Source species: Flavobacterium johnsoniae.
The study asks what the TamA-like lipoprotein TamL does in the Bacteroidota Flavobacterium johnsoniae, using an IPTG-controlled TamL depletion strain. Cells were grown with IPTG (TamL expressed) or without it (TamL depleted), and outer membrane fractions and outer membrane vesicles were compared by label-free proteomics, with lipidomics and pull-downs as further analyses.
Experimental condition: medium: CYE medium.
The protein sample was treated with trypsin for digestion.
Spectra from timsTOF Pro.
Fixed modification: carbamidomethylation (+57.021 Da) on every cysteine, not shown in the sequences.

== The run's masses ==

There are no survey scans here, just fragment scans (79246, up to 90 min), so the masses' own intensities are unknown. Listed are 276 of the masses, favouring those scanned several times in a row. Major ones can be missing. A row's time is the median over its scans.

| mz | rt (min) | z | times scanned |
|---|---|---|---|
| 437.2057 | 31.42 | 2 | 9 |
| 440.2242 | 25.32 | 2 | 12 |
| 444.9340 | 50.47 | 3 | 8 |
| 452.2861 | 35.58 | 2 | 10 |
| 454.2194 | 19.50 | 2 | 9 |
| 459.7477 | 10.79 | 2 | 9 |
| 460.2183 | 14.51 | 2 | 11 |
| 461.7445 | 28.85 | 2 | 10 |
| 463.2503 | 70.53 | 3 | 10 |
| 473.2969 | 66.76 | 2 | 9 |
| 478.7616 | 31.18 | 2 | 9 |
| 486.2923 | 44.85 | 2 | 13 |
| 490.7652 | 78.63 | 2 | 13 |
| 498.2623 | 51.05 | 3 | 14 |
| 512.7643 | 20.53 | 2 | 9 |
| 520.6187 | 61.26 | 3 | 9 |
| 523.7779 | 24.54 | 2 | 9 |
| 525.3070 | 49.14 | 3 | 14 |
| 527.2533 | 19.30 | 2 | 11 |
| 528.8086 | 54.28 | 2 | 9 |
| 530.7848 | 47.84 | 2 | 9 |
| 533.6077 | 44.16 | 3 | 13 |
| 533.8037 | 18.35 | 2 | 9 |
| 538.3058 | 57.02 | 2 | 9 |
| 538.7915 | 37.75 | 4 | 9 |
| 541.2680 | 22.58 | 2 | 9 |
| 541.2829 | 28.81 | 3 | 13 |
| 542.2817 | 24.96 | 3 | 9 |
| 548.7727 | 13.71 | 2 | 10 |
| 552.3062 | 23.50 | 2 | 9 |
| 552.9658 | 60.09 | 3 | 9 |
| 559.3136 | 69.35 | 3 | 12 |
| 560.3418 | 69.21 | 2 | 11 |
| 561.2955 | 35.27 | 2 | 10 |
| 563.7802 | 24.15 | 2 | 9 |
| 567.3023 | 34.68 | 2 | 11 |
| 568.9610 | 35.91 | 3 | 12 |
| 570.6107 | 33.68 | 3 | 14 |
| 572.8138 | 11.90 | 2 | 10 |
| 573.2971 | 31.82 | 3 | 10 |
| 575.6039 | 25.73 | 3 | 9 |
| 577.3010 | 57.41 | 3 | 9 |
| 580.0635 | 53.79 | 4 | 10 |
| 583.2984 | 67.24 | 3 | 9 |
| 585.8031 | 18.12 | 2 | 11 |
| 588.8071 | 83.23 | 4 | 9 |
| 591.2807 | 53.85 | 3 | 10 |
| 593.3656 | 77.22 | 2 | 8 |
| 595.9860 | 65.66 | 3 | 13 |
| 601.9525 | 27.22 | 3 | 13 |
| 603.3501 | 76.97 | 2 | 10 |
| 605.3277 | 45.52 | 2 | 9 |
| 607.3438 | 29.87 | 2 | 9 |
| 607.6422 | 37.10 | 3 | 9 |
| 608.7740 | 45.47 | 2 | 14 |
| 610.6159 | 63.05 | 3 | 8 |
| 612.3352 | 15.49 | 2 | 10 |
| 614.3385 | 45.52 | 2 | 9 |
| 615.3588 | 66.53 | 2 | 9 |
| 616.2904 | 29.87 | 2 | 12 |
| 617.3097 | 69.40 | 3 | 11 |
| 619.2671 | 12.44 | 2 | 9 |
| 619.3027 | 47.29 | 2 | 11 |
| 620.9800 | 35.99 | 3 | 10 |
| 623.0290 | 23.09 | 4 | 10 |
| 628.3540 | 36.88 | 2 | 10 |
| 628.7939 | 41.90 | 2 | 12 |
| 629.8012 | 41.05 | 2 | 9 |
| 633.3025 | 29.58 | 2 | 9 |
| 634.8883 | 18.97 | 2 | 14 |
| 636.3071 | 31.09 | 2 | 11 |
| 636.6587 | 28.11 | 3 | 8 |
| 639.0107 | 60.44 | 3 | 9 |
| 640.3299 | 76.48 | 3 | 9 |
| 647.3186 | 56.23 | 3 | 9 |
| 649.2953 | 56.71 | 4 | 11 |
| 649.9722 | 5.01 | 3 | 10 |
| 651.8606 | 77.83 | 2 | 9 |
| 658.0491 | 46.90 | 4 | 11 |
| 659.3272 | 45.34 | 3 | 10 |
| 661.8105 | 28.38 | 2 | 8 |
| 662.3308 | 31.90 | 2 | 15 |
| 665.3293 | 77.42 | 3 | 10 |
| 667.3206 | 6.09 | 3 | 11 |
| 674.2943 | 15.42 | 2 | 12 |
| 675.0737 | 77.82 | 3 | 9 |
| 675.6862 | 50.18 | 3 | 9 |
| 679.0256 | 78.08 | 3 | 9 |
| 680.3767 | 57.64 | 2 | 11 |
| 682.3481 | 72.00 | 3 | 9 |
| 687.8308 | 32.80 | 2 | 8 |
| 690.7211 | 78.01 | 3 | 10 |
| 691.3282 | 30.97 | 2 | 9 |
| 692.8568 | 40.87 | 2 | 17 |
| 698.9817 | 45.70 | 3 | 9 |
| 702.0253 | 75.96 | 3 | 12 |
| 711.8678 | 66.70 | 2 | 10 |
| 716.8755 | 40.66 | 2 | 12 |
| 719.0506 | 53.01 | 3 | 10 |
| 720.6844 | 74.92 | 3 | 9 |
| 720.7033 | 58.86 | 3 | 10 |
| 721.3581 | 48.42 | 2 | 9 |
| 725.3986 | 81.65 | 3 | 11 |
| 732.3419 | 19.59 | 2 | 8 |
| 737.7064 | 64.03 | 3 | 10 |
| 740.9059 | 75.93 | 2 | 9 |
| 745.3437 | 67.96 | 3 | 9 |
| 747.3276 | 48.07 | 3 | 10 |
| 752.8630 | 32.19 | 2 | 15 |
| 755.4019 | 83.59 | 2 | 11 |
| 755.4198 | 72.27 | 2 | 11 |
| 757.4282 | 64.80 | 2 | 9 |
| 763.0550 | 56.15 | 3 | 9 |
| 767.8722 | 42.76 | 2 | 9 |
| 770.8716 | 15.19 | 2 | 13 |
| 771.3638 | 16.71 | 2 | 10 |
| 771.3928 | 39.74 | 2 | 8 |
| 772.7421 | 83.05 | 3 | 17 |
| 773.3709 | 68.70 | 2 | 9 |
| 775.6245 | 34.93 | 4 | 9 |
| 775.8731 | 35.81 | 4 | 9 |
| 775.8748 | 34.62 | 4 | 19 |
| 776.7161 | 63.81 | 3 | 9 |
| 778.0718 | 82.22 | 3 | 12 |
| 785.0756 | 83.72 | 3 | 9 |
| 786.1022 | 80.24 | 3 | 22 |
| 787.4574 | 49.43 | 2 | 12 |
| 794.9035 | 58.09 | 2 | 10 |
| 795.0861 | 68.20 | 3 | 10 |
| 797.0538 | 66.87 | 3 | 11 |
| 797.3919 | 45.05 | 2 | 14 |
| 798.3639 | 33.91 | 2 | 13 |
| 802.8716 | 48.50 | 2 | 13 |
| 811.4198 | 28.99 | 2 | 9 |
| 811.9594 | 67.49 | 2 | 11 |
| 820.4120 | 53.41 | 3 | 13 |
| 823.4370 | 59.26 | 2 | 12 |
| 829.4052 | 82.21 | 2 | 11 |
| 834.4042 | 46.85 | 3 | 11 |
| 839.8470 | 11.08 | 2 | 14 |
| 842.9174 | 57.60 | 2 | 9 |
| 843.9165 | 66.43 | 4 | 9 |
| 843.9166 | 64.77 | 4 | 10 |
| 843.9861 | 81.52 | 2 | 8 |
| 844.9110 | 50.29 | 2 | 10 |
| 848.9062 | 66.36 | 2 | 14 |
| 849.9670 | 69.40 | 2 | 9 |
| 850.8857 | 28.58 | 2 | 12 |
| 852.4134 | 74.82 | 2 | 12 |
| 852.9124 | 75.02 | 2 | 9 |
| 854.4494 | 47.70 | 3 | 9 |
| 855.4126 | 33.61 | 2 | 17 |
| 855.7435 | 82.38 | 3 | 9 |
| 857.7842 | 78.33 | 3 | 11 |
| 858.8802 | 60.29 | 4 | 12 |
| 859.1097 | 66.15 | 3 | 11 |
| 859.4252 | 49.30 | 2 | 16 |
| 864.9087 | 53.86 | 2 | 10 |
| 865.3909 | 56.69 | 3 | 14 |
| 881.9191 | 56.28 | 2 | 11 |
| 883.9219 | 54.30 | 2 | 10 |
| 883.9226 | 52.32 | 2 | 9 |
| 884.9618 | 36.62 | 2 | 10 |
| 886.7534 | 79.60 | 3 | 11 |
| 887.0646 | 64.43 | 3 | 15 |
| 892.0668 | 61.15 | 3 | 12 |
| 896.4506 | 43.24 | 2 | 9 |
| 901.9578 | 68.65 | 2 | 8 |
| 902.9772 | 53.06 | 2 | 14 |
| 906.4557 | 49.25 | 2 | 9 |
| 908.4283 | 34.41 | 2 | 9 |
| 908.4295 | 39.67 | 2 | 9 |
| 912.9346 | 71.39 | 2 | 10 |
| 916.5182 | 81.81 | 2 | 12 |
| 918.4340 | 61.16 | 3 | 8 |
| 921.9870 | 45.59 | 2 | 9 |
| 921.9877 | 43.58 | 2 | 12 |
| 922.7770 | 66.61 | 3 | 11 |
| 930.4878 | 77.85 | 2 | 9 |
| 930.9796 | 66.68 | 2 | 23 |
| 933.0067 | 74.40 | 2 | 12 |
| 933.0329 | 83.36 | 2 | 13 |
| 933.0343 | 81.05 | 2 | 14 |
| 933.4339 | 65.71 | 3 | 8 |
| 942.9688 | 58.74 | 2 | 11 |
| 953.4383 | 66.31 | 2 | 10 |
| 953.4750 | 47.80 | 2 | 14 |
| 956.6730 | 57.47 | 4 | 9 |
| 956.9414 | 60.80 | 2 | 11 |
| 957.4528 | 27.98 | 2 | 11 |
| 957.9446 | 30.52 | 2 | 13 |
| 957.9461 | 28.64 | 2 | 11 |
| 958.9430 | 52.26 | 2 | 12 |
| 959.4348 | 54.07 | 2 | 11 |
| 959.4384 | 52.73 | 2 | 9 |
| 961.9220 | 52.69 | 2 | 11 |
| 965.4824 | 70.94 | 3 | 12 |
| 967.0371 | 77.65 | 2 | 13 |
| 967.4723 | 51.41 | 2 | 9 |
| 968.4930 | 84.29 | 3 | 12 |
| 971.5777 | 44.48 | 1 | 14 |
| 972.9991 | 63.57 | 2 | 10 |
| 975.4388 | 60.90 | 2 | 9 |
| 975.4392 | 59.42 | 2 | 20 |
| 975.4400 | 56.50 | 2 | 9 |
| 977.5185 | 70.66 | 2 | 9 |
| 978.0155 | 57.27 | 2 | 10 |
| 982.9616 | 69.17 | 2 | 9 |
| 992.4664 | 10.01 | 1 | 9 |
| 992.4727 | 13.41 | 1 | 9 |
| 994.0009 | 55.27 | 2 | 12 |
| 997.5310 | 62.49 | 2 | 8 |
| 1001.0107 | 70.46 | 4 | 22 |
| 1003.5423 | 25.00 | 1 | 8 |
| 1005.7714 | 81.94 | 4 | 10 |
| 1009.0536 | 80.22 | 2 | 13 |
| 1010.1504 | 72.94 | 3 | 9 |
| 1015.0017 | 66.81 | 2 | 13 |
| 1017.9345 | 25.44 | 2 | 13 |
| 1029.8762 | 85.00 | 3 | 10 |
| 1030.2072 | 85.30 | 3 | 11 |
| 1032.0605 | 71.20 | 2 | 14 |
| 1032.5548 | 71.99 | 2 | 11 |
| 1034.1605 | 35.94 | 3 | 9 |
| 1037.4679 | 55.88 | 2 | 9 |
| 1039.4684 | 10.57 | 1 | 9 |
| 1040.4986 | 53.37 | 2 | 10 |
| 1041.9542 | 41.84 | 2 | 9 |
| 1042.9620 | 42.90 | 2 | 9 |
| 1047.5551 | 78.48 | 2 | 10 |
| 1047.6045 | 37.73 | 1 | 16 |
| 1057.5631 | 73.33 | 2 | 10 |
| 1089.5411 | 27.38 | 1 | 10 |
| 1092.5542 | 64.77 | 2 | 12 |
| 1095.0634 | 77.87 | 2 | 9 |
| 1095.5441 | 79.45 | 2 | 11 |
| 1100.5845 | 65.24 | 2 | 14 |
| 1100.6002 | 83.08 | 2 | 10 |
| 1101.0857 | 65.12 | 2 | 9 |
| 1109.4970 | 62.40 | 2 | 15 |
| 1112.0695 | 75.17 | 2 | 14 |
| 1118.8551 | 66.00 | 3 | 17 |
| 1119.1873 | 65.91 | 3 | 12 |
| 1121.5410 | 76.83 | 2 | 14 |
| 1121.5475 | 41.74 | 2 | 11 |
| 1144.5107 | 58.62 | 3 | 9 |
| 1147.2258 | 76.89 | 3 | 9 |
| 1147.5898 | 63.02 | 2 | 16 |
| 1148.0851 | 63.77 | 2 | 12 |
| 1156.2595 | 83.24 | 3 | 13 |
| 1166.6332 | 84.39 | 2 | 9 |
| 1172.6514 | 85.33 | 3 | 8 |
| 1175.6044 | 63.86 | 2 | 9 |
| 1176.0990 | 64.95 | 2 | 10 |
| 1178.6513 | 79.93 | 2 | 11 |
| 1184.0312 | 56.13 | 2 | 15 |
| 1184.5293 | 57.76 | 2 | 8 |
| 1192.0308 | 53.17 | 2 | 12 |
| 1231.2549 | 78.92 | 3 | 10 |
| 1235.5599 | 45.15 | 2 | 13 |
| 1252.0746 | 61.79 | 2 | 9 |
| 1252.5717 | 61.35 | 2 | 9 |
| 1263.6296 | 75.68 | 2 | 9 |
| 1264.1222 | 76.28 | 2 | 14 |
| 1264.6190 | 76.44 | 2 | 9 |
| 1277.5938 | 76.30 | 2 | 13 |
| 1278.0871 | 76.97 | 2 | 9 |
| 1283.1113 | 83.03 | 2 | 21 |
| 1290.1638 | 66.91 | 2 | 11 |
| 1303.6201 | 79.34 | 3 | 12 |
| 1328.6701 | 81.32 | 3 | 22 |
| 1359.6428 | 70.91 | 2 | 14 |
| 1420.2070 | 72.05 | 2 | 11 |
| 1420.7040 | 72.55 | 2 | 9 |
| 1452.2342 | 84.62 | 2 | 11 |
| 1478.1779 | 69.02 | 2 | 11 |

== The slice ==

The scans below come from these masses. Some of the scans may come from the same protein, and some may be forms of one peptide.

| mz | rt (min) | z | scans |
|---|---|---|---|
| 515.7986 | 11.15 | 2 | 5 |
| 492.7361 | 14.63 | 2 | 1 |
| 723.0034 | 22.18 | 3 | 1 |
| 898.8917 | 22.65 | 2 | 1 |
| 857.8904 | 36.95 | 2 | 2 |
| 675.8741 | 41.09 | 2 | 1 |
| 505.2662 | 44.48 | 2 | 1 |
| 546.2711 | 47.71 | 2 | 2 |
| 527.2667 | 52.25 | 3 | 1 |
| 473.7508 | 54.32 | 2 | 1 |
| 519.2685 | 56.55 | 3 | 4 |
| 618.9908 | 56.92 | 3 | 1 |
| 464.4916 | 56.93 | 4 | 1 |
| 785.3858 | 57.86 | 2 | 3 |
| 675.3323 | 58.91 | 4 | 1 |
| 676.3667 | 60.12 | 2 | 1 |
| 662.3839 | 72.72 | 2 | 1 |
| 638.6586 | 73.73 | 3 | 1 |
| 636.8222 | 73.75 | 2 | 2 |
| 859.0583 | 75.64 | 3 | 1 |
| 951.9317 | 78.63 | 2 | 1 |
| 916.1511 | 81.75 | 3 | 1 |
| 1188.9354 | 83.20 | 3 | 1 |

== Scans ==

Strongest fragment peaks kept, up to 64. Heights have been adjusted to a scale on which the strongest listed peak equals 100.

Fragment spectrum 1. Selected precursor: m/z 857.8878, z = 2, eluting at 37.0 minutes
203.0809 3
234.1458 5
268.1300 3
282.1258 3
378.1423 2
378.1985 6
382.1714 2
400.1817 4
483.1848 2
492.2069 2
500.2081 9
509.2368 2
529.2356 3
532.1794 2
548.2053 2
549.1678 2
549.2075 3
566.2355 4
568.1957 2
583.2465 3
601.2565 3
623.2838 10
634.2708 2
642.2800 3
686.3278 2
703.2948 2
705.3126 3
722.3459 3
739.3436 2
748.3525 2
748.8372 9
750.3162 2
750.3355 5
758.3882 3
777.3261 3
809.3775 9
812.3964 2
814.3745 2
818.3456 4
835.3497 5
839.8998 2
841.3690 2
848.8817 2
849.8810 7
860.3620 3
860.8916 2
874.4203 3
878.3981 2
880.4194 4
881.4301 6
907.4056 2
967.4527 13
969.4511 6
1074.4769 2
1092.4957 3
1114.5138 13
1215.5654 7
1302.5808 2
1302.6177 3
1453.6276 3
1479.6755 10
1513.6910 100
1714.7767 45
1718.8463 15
Call: SNPNSTFSASVNMGSSK
Estimated confidence: 99%
Peaks accounted for:
234.1458,y2
378.1985,y4
400.1817,internal PNST
483.1848,b5-NH3
492.2069,y5-NH3
500.2081,b5
509.2368,y5
583.2465,b6-H2O
601.2565,b6
623.2838,y6
705.3126,y7-NH3
722.3459,y7
748.3525,y15-H2O^2+
748.8372,y15-NH3^2+
809.3775,y8
814.3745,y16^2+
818.3456,b8-NH3
835.3497,b8
848.8817,precursor-H2O^2+
880.4194,y9
967.4527,y10
1074.4769,b11-H2O
1092.4957,b11
1114.5138,y11
1215.5654,y12
1302.6177,y13
1513.6910,y15
1714.7767,precursor

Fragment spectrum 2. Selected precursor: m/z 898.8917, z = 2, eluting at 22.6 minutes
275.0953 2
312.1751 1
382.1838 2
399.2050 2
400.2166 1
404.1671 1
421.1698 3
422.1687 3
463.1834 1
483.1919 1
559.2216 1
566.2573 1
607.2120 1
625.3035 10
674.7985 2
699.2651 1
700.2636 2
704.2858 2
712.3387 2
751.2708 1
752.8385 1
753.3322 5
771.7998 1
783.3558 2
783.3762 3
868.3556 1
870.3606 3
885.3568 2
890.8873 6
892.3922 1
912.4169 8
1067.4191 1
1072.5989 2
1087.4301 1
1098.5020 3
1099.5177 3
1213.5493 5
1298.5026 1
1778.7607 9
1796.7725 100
Call: EYQYDSVEASPESHR
Estimated confidence: 99%
Peaks accounted for:
312.1751,y2
382.1838,y3-NH3
399.2050,y3
421.1698,b3
625.3035,y5
699.2651,b5
712.3387,y6
752.8385,y13^2+
783.3762,y7
885.3568,b7
912.4169,y8
1067.4191,b9-H2O
1098.5020,y10
1213.5493,y11
1796.7725,precursor

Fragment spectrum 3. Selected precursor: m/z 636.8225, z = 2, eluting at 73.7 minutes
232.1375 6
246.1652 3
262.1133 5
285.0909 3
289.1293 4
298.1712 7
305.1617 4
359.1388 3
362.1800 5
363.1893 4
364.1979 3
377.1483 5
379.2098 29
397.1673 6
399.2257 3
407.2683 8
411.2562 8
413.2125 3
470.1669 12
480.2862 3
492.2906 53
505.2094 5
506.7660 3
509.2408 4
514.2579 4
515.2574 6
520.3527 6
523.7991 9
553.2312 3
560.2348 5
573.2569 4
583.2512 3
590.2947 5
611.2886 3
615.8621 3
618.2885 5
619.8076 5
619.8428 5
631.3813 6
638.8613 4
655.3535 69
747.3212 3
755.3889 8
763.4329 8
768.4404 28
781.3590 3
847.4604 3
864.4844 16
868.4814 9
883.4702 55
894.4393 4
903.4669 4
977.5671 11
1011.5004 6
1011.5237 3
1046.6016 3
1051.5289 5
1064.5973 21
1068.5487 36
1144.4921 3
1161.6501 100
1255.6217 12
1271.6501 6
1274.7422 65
Call: GFGQDLYLFGR
Estimated confidence: 99%
Peaks accounted for:
232.1375,y2
362.1800,y3-NH3
379.2098,y3
492.2906,y4
505.2094,b5
590.2947,a6
618.2885,b6
655.3535,y5
768.4404,y6
781.3590,b7
883.4702,y7
894.4393,b8
1011.5237,y8
1051.5289,y9-NH3
1068.5487,y9

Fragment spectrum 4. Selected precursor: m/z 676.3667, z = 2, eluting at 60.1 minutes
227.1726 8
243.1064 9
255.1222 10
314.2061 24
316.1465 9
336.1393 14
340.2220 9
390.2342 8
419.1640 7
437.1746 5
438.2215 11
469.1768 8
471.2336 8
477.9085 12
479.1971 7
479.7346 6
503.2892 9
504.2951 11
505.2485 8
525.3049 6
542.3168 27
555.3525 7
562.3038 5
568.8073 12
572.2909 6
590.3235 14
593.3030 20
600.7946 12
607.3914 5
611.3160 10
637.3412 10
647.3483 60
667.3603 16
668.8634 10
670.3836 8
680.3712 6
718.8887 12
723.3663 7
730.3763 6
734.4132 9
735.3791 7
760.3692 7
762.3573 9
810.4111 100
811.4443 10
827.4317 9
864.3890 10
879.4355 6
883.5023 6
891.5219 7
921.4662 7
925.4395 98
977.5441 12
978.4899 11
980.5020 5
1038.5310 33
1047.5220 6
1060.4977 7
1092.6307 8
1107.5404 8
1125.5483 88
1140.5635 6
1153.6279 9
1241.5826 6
Call: LISLDYGSQLSR
Estimated confidence: 99%
Peaks accounted for:
227.1726,b2
314.2061,b3
316.1465,internal SLD
503.2892,y4
542.3168,b5
590.3235,y5
611.3160,y11-NH3^2+
647.3483,y6
667.3603,precursor-H2O^2+
810.4111,y7
925.4395,y8
1038.5310,y9
1107.5404,y10-H2O
1125.5483,y10

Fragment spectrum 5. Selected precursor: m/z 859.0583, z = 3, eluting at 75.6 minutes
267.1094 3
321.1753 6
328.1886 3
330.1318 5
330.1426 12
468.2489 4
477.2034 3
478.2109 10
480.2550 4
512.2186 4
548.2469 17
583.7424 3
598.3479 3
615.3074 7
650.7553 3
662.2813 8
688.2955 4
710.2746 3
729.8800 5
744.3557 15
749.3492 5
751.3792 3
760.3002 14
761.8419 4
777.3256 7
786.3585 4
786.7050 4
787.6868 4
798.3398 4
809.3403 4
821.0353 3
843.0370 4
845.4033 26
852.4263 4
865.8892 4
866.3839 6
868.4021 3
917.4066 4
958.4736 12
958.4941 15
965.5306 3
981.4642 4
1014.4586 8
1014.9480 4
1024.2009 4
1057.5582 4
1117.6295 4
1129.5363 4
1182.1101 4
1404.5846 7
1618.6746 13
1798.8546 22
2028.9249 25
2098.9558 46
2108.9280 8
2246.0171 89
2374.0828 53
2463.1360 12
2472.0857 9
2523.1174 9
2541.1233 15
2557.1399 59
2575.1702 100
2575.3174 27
Call: NSQFANDPDREEDVITEFFSSK
Estimated confidence: 99%
Peaks accounted for:
321.1753,y3
328.1886,internal DVI
330.1426,b3
468.2489,y4
477.2034,b4
548.2469,b5
615.3074,y5
662.2813,b6
744.3557,y6
749.3492,y19^3+
760.3002,b7-NH3
777.3256,b7
809.3403,b14^2+
845.4033,y7
865.8892,b15^2+
866.3839,b15^2+ iso1
958.4941,y8
1014.4586,y17^2+
1057.5582,y9
1798.8546,y15
2098.9558,y18
2246.0171,y19
2374.0828,y20
2575.1702,precursor

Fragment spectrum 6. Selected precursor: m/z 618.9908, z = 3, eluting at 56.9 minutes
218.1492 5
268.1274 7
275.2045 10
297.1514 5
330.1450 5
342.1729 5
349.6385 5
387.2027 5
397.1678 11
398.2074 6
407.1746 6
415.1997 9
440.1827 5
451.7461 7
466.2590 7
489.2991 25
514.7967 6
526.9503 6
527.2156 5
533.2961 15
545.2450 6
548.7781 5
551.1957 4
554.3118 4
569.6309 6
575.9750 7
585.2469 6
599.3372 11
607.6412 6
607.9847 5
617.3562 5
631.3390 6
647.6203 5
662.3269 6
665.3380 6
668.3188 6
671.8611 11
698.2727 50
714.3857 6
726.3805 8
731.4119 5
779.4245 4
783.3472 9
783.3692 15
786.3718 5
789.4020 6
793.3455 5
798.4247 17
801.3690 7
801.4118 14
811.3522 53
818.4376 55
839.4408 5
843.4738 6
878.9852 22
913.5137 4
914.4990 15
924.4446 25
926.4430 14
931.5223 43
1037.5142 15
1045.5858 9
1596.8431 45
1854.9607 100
Call: MQHWDILLSNQVDKK
Estimated confidence: 99%
Peaks accounted for:
275.2045,y2
349.6385,b5^2+
397.1678,b3
415.1997,internal WDI
466.2590,y8^2+
489.2991,y4
617.3562,y5
698.2727,b5
714.3857,y6-NH3
731.4119,y6
793.3455,b6-H2O
798.4247,y13^2+
801.4118,y7-NH3
811.3522,b6
818.4376,y7
913.5137,y8-H2O
914.4990,y8-NH3
924.4446,b7
931.5223,y8
1037.5142,b8

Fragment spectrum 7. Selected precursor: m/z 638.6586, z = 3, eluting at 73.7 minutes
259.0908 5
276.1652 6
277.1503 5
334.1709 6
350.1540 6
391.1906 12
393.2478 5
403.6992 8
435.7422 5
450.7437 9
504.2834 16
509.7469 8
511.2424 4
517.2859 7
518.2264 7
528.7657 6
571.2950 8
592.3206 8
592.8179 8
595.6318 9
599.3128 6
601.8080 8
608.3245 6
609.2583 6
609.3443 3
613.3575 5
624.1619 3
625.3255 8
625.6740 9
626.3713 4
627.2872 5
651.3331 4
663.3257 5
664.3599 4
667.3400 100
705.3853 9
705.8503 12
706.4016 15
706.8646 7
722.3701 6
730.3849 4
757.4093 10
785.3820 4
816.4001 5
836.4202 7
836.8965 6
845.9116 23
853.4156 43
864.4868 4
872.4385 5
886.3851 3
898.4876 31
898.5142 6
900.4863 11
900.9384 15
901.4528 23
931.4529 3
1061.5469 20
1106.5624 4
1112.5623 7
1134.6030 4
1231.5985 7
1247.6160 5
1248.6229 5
Call: LGIDKEELYWYLDTR
Estimated confidence: 99%
Peaks accounted for:
259.0908,internal EE
276.1652,y2
334.1709,y5^2+
391.1906,y3
504.2834,y4
667.3400,y5
705.8503,b11^2+
853.4156,y6
872.4385,y13^2+
898.4876,b8
900.9384,y14^2+
1061.5469,b9
1112.5623,y8-NH3
1247.6160,b10
1248.6229,b10 iso1

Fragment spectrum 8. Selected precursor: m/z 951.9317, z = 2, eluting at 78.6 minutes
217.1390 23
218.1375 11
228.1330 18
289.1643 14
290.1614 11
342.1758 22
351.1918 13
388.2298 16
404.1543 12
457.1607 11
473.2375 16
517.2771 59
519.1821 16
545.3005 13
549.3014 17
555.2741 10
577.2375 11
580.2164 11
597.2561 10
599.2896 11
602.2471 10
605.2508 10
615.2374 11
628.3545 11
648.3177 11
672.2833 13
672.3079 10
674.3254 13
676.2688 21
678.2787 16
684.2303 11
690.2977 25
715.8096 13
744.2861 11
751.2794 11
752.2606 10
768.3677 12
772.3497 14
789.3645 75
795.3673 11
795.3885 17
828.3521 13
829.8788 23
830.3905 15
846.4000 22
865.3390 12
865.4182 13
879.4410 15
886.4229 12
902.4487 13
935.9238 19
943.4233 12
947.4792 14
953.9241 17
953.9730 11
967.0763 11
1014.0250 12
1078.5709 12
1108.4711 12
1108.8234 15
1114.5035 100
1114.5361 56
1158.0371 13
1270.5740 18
Call: MIIDCGVGDFFMEVNR
Estimated confidence: 99%
Peaks accounted for:
217.1390,a2
289.1643,y2
388.2298,y3
473.2375,b4
517.2771,y4
648.3177,y5
672.2833,b6-H2O
690.2977,b6
715.8096,y12^2+
789.3645,b7
795.3885,y6
829.8788,y14^2+
846.4000,b8
886.4229,y15^2+
943.4233,precursor-NH3^2+
1108.4711,b10
1114.5035,y9
1270.5740,y11

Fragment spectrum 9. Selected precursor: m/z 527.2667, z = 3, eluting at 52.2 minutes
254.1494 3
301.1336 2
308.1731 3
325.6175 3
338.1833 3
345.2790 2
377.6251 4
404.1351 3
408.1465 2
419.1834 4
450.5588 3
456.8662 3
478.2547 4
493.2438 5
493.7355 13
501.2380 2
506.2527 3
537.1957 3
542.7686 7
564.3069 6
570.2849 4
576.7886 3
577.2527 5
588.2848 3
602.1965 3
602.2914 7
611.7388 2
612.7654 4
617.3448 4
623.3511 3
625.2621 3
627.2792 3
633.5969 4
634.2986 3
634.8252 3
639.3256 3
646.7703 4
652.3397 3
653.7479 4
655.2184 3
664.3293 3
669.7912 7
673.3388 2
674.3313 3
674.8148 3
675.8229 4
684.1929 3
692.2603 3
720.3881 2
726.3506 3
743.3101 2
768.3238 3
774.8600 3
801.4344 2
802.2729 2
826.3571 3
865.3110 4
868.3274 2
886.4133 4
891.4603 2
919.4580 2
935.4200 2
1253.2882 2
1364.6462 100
Call: no peptide assigned

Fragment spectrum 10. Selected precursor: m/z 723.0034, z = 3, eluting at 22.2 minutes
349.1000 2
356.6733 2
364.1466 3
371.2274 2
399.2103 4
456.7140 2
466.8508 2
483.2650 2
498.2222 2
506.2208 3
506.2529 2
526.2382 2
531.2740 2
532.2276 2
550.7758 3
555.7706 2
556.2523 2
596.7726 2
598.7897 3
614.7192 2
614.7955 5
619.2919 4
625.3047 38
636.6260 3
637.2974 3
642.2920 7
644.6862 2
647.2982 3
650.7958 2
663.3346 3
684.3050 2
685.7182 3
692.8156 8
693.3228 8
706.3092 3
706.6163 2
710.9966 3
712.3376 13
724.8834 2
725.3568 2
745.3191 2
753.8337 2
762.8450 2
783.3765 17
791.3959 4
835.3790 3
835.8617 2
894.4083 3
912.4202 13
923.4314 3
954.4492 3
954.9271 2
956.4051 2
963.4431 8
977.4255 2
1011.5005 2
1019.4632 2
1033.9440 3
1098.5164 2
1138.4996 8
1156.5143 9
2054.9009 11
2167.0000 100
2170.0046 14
Relative to scan 2, this peptide measures about 370.22 Da heavier. Shared peaks include scan 2's y3, y5, y6, y7, y8 and y10. Moved by the same mass: scan 2's b3 to 791.3959 (b6 here).
Call: IEKEYQYDSVEASPESHR
Estimated confidence: 99%
Peaks accounted for:
356.6733,y6^2+
371.2274,b3
399.2103,y3
456.7140,y8^2+
506.2529,y9^2+
526.2382,b8-H2O^2+
619.2919,b10-H2O^2+
625.3047,y5
642.2920,y16^3+
663.3346,b5
684.3050,b11-NH3^2+
692.8156,b11^2+
693.3228,b11^2+ iso1
712.3376,y6
762.8450,b13-H2O^2+
783.3765,y7
791.3959,b6
894.4083,y8-H2O
912.4202,y8
954.4492,b7
1011.5005,y9
1098.5164,y10
1138.4996,b9-H2O
1156.5143,b9
2167.0000,precursor

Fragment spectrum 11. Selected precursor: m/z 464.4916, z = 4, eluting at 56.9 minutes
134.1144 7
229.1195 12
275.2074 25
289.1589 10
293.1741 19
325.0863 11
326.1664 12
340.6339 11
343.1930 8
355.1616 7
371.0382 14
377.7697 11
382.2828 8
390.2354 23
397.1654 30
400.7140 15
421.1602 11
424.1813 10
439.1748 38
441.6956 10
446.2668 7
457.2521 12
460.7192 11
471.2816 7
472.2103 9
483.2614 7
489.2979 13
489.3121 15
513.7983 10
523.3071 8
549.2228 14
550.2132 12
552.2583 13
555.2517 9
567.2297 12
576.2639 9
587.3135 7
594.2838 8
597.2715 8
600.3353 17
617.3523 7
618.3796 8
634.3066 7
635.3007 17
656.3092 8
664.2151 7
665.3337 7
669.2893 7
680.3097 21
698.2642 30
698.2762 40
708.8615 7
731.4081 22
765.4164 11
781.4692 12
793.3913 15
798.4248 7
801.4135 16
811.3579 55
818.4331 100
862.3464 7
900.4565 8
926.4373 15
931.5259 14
The same neutral mass as scan 6, at another charge and at about the same time. The peaks in common include scan 6's b6, y2, y4, y5, y6, y7, y8 and y13^2+.
Call: MQHWDILLSNQVDKK
Estimated confidence: 99%
Peaks accounted for:
229.1195,internal DI
275.2074,y2
340.6339,b5-H2O^2+
390.2354,y3
397.1654,b3
400.7140,y7-H2O^2+
439.1748,internal HWD
457.2521,y8-H2O^2+
489.2979,y4
513.7983,y9-H2O^2+
552.2583,internal HWDI
567.2297,internal QHWD
600.3353,y5-NH3
617.3523,y5
698.2762,b5
731.4081,y6
798.4248,y13^2+
801.4135,y7-NH3
811.3579,b6
818.4331,y7
931.5259,y8

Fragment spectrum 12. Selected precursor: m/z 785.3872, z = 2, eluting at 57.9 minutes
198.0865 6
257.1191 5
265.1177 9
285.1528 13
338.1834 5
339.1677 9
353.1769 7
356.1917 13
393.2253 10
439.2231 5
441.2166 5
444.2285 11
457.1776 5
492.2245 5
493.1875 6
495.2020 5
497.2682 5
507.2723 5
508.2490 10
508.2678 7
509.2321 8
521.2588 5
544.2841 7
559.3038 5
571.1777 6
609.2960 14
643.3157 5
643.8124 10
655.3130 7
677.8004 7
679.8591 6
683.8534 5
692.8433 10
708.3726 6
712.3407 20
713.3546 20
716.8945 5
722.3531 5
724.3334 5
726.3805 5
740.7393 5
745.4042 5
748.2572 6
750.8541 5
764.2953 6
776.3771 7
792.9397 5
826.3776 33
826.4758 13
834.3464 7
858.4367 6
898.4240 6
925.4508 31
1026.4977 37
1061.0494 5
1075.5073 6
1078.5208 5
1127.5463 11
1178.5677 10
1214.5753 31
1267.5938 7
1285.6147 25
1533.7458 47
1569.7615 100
Call: GQVASTTVNGFDAFR
Estimated confidence: 99%
Peaks accounted for:
285.1528,b3
338.1834,b4-H2O
339.1677,b4-NH3
356.1917,b4
393.2253,y3
508.2490,y4
643.3157,y12^2+
655.3130,y5
692.8433,y13^2+
712.3407,y6
726.3805,b8-H2O
776.3771,precursor-H2O^2+
826.3776,y7
858.4367,b9
898.4240,b10-NH3
925.4508,y8
1026.4977,y9
1127.5463,y10
1214.5753,y11
1267.5938,y12-H2O
1285.6147,y12
1569.7615,precursor

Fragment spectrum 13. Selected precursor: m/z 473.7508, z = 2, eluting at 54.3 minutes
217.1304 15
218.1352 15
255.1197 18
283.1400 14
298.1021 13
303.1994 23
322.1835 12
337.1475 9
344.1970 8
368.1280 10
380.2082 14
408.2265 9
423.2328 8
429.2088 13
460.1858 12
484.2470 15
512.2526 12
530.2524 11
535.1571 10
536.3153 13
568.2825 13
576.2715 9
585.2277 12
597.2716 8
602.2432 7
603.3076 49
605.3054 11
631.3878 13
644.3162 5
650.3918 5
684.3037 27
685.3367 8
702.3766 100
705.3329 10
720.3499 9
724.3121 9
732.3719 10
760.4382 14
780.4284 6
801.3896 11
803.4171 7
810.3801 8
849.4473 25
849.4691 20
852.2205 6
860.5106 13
Call: PFVGENGVK
Estimated confidence: 98%
Peaks accounted for:
217.1304,a2
303.1994,y3
344.1970,b3
512.2526,b5-H2O
530.2524,b5
603.3076,y6
684.3037,b7-NH3
702.3766,y7
849.4473,y8

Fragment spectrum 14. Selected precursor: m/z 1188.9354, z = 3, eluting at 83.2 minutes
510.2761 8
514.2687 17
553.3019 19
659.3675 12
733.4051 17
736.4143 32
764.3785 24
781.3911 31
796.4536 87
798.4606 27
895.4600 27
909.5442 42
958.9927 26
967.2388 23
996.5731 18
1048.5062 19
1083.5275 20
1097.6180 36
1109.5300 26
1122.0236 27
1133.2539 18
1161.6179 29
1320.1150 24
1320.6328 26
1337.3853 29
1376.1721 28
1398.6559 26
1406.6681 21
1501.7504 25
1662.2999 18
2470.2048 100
Call: GFVYVNTPIITGADAEGAGEMFQVTSLPLDNLPK
Estimated confidence: 60%
Peaks accounted for:
553.3019,internal PLDNL
736.4143,y13^2+
781.3911,b7
796.4536,y7
909.5442,y8
958.9927,y18^2+
996.5731,y9
1097.6180,y10
1501.7504,b15-H2O

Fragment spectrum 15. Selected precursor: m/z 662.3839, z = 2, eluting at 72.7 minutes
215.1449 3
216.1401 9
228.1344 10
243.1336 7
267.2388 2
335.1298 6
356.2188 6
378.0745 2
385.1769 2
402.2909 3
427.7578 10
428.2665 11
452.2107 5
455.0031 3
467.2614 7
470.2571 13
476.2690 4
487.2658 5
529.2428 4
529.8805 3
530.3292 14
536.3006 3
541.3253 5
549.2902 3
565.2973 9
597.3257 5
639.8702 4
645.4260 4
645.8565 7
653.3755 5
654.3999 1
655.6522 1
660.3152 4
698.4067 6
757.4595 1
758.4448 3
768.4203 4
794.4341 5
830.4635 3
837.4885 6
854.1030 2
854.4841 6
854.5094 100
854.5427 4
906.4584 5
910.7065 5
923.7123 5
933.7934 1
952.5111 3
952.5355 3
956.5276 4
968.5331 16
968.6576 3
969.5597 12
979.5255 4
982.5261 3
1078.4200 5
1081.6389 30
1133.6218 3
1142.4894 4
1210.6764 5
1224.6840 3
Call: unidentified

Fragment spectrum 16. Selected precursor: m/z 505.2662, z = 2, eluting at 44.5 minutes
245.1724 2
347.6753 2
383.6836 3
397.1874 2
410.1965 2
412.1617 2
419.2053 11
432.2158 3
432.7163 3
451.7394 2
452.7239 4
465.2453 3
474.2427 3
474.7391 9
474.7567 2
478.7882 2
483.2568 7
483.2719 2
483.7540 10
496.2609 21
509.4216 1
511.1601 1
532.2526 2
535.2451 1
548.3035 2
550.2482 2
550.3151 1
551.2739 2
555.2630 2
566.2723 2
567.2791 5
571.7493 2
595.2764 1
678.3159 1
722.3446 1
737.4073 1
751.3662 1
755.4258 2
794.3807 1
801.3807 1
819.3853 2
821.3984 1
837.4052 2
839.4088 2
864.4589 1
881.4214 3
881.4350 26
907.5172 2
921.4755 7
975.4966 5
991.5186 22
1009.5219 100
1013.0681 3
Call: unidentified

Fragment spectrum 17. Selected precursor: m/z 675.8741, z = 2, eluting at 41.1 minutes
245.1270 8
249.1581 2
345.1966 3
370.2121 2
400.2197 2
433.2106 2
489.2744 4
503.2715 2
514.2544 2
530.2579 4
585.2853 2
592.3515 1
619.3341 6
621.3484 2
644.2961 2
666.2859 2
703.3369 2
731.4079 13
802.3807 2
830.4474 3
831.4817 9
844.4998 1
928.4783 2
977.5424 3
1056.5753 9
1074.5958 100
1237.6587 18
Call: IYPFVGENGVKK
Estimated confidence: 90%
Peaks accounted for:
245.1270,internal PF
249.1581,a2
433.2106,internal FVGE
489.2744,y9^2+
530.2579,internal PFVGE
619.3341,y11^2+
731.4079,y7
977.5424,y9
1056.5753,y10-H2O
1074.5958,y10
1237.6587,y11

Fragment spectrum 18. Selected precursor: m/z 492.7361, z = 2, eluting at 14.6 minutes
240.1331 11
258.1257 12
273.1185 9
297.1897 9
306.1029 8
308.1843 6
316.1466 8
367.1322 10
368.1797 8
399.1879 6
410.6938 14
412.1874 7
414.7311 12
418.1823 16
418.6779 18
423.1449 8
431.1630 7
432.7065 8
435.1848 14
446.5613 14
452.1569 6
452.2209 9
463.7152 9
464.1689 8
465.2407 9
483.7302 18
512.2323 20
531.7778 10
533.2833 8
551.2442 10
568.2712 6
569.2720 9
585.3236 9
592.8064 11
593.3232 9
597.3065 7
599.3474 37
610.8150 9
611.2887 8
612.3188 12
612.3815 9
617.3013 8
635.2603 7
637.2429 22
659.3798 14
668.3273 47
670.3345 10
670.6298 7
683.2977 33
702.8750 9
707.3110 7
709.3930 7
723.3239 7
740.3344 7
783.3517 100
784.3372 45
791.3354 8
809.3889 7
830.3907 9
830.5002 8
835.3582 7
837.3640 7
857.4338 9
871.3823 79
Call: ISTDEYTR
Estimated confidence: 99%
Peaks accounted for:
399.1879,b4-H2O
483.7302,precursor-H2O^2+
551.2442,y4-NH3
568.2712,y4
683.2977,y5
784.3372,y6
871.3823,y7

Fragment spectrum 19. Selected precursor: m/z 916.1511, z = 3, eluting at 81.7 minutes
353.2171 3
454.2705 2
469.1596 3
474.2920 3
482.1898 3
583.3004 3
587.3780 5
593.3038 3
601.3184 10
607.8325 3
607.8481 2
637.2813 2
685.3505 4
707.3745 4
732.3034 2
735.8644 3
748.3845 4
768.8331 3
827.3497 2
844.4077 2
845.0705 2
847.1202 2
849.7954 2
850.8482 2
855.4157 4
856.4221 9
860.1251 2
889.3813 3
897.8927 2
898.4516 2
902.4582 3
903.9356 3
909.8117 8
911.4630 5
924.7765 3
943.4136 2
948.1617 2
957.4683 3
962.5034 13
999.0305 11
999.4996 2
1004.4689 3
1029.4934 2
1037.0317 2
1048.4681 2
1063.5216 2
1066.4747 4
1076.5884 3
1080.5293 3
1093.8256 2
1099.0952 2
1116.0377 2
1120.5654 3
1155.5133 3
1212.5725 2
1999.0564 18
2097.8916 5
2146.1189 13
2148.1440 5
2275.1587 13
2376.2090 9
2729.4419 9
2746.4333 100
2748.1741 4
Call: LGSITEFPENWDKNTVTNLLDLVK
Estimated confidence: 90%
Peaks accounted for:
353.2171,b4-H2O
454.2705,b5-H2O
474.2920,y4
587.3780,y5
601.3184,b6
748.3845,b7
1080.5293,b19^2+
1999.0564,y17
2146.1189,y18
2275.1587,y19
2376.2090,y20
2746.4333,precursor

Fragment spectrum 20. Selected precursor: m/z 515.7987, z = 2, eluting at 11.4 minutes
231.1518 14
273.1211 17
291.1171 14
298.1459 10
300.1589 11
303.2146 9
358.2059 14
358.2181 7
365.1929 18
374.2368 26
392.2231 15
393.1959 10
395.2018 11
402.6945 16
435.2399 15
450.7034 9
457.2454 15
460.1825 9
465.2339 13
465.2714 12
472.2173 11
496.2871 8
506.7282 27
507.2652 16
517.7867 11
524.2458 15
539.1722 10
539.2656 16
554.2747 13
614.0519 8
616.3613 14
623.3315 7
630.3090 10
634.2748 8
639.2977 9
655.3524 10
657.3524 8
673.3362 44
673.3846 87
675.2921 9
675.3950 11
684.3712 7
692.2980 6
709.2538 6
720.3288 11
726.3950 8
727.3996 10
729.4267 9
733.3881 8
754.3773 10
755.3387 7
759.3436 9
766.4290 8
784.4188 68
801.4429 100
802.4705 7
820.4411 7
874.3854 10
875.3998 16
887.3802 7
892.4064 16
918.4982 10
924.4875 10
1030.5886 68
Call: TKQGELNIK
Estimated confidence: 99%
Peaks accounted for:
358.2059,b3
374.2368,y3
392.2231,y7-H2O^2+
465.2714,y8^2+
616.3613,y5
657.3524,b6
673.3846,y6
784.4188,y7-NH3
801.4429,y7
1030.5886,precursor

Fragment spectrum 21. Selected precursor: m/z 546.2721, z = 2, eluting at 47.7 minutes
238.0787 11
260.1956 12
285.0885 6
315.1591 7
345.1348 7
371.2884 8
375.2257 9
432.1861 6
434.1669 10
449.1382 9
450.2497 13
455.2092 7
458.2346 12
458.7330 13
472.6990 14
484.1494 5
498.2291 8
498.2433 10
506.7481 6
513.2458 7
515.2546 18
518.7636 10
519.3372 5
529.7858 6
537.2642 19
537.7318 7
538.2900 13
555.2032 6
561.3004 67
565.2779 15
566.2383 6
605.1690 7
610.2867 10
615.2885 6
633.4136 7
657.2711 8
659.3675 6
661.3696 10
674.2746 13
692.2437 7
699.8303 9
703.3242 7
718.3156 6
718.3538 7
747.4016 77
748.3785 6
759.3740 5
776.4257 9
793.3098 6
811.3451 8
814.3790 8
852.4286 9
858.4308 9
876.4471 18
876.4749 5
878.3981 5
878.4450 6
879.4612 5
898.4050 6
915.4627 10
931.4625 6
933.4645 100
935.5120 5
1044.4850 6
Call: GTGESVWDIK
Estimated confidence: 99%
Peaks accounted for:
260.1956,y2
345.1348,b4
375.2257,y3
458.2346,y8-H2O^2+
458.7330,y8-H2O^2+ iso1
537.2642,precursor-H2O^2+
561.3004,y4
747.4016,y6
858.4308,y7-H2O
876.4471,y7
915.4627,y8-H2O
933.4645,y8

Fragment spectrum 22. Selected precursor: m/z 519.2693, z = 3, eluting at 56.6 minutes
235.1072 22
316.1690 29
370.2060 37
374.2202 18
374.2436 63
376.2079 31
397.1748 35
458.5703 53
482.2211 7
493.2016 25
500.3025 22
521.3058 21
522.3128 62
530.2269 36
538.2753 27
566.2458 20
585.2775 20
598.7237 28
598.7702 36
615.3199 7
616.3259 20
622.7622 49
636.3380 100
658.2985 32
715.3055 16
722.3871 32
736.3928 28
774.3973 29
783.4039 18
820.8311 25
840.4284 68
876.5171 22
Call: WKGGVSTGFDFVQK
Estimated confidence: 90%
Peaks accounted for:
374.2436,y3
521.3058,y4
615.3199,b6
636.3380,y5
783.4039,y6
840.4284,y7

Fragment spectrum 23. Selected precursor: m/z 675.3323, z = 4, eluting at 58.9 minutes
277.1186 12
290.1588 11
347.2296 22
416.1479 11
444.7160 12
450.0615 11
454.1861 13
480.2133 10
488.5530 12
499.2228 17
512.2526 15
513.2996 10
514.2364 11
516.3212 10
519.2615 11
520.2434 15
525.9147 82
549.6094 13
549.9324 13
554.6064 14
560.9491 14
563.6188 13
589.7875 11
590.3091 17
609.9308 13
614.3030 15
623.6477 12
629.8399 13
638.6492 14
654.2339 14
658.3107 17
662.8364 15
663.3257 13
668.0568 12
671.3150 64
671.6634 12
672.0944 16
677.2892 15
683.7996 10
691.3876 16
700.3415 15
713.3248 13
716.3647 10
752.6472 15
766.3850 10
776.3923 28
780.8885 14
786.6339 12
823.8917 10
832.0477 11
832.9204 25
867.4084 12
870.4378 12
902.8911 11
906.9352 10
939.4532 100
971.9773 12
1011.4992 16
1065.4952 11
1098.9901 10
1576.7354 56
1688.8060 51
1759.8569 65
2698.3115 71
Call: INHDYIERPGEHNLAYWENSLK
Estimated confidence: 90%
Peaks accounted for:
347.2296,y3
480.2133,b4
512.2526,b8-H2O^2+
525.9147,b13^3+
563.6188,b14^3+
589.7875,b10-NH3^2+
590.3091,y5
776.3923,y6
780.8885,y13^2+
867.4084,b7-H2O
939.4532,y7
971.9773,y16^2+
1688.8060,b14
1759.8569,b15
2698.3115,precursor

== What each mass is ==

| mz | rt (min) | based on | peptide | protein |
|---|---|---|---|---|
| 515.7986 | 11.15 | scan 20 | TKQGELNIK | Organic solvent tolerance protein OstA-like protein (A5FB33) |
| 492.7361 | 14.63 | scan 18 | ISTDEYTR | Organic solvent tolerance protein OstA-like protein (A5FB33) |
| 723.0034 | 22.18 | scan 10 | IEKEYQYDSVEASPESHR | ABC transporter related (A5FGL8) |
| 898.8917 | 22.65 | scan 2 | EYQYDSVEASPESHR | ABC transporter related (A5FGL8) |
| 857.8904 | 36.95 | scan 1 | SNPNSTFSASVNMGSSK | Organic solvent tolerance protein OstA-like protein (A5FB33) |
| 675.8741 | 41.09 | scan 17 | IYPFVGENGVKK | Organic solvent tolerance protein OstA-like protein (A5FB33) |
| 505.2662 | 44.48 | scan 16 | unknown | - |
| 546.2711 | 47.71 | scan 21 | GTGESVWDIK | ABC transporter related (A5FGL8) |
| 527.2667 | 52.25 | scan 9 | unknown | - |
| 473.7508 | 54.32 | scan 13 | PFVGENGVK | Organic solvent tolerance protein OstA-like protein (A5FB33) |
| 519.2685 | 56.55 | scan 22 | WKGGVSTGFDFVQK | Organic solvent tolerance protein OstA-like protein (A5FB33) |
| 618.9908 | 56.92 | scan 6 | MQHWDILLSNQVDKK | ABC transporter related (A5FGL8) |
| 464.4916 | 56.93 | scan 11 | MQHWDILLSNQVDKK | ABC transporter related (A5FGL8) |
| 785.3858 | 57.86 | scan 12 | GQVASTTVNGFDAFR | Organic solvent tolerance protein OstA-like protein (A5FB33) |
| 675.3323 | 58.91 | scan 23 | INHDYIERPGEHNLAYWENSLK | Candidate esterase Carbohydrate esterase family 1 (A5FAG7) |
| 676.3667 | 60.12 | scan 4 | LISLDYGSQLSR | DUF4861 domain-containing protein (A0A1M5TVU9) |
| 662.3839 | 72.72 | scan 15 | unknown | - |
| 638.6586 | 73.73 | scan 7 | LGIDKEELYWYLDTR | asnS |
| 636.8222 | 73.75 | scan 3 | GFGQDLYLFGR | ABC transporter related (A5FGL8) |
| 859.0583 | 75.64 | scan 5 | NSQFANDPDREEDVITEFFSSK | Organic solvent tolerance protein OstA-like protein (A5FB33) |
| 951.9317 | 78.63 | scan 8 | MIIDCGVGDFFMEVNR | Candidate esterase Carbohydrate esterase family 1 (A5FAG7) |
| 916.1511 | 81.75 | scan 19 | LGSITEFPENWDKNTVTNLLDLVK | Candidate esterase Carbohydrate esterase family 1 (A5FAG7) |
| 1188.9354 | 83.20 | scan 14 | GFVYVNTPIITGADAEGAGEMFQVTSLPLDNLPK (uncertain) | asnS, if the peptide is right |

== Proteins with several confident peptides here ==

- Scans 1, 5, 12, 13, 17, 18, 20 and 22: 8 peptides of Organic solvent tolerance protein OstA-like protein (Fjoh_4586, A5FB33). These scans cover residues 198-206, 380-396, 462-473, 553-567, 625-632, 794-815 and 854-867 of its 922 residues.
- Scans 2, 3, 6, 10, 11 and 21: 5 peptides of ABC transporter related (Fjoh_2622, A5FGL8). These scans cover residues 1-15, 50-67, 235-245 and 248-257 of its 413 residues.
- Scans 8, 19 and 23: 3 peptides of Candidate esterase Carbohydrate esterase family 1 (Fjoh_4810, A5FAG7). These scans cover residues 182-205, 211-226 and 237-258 of its 273 residues.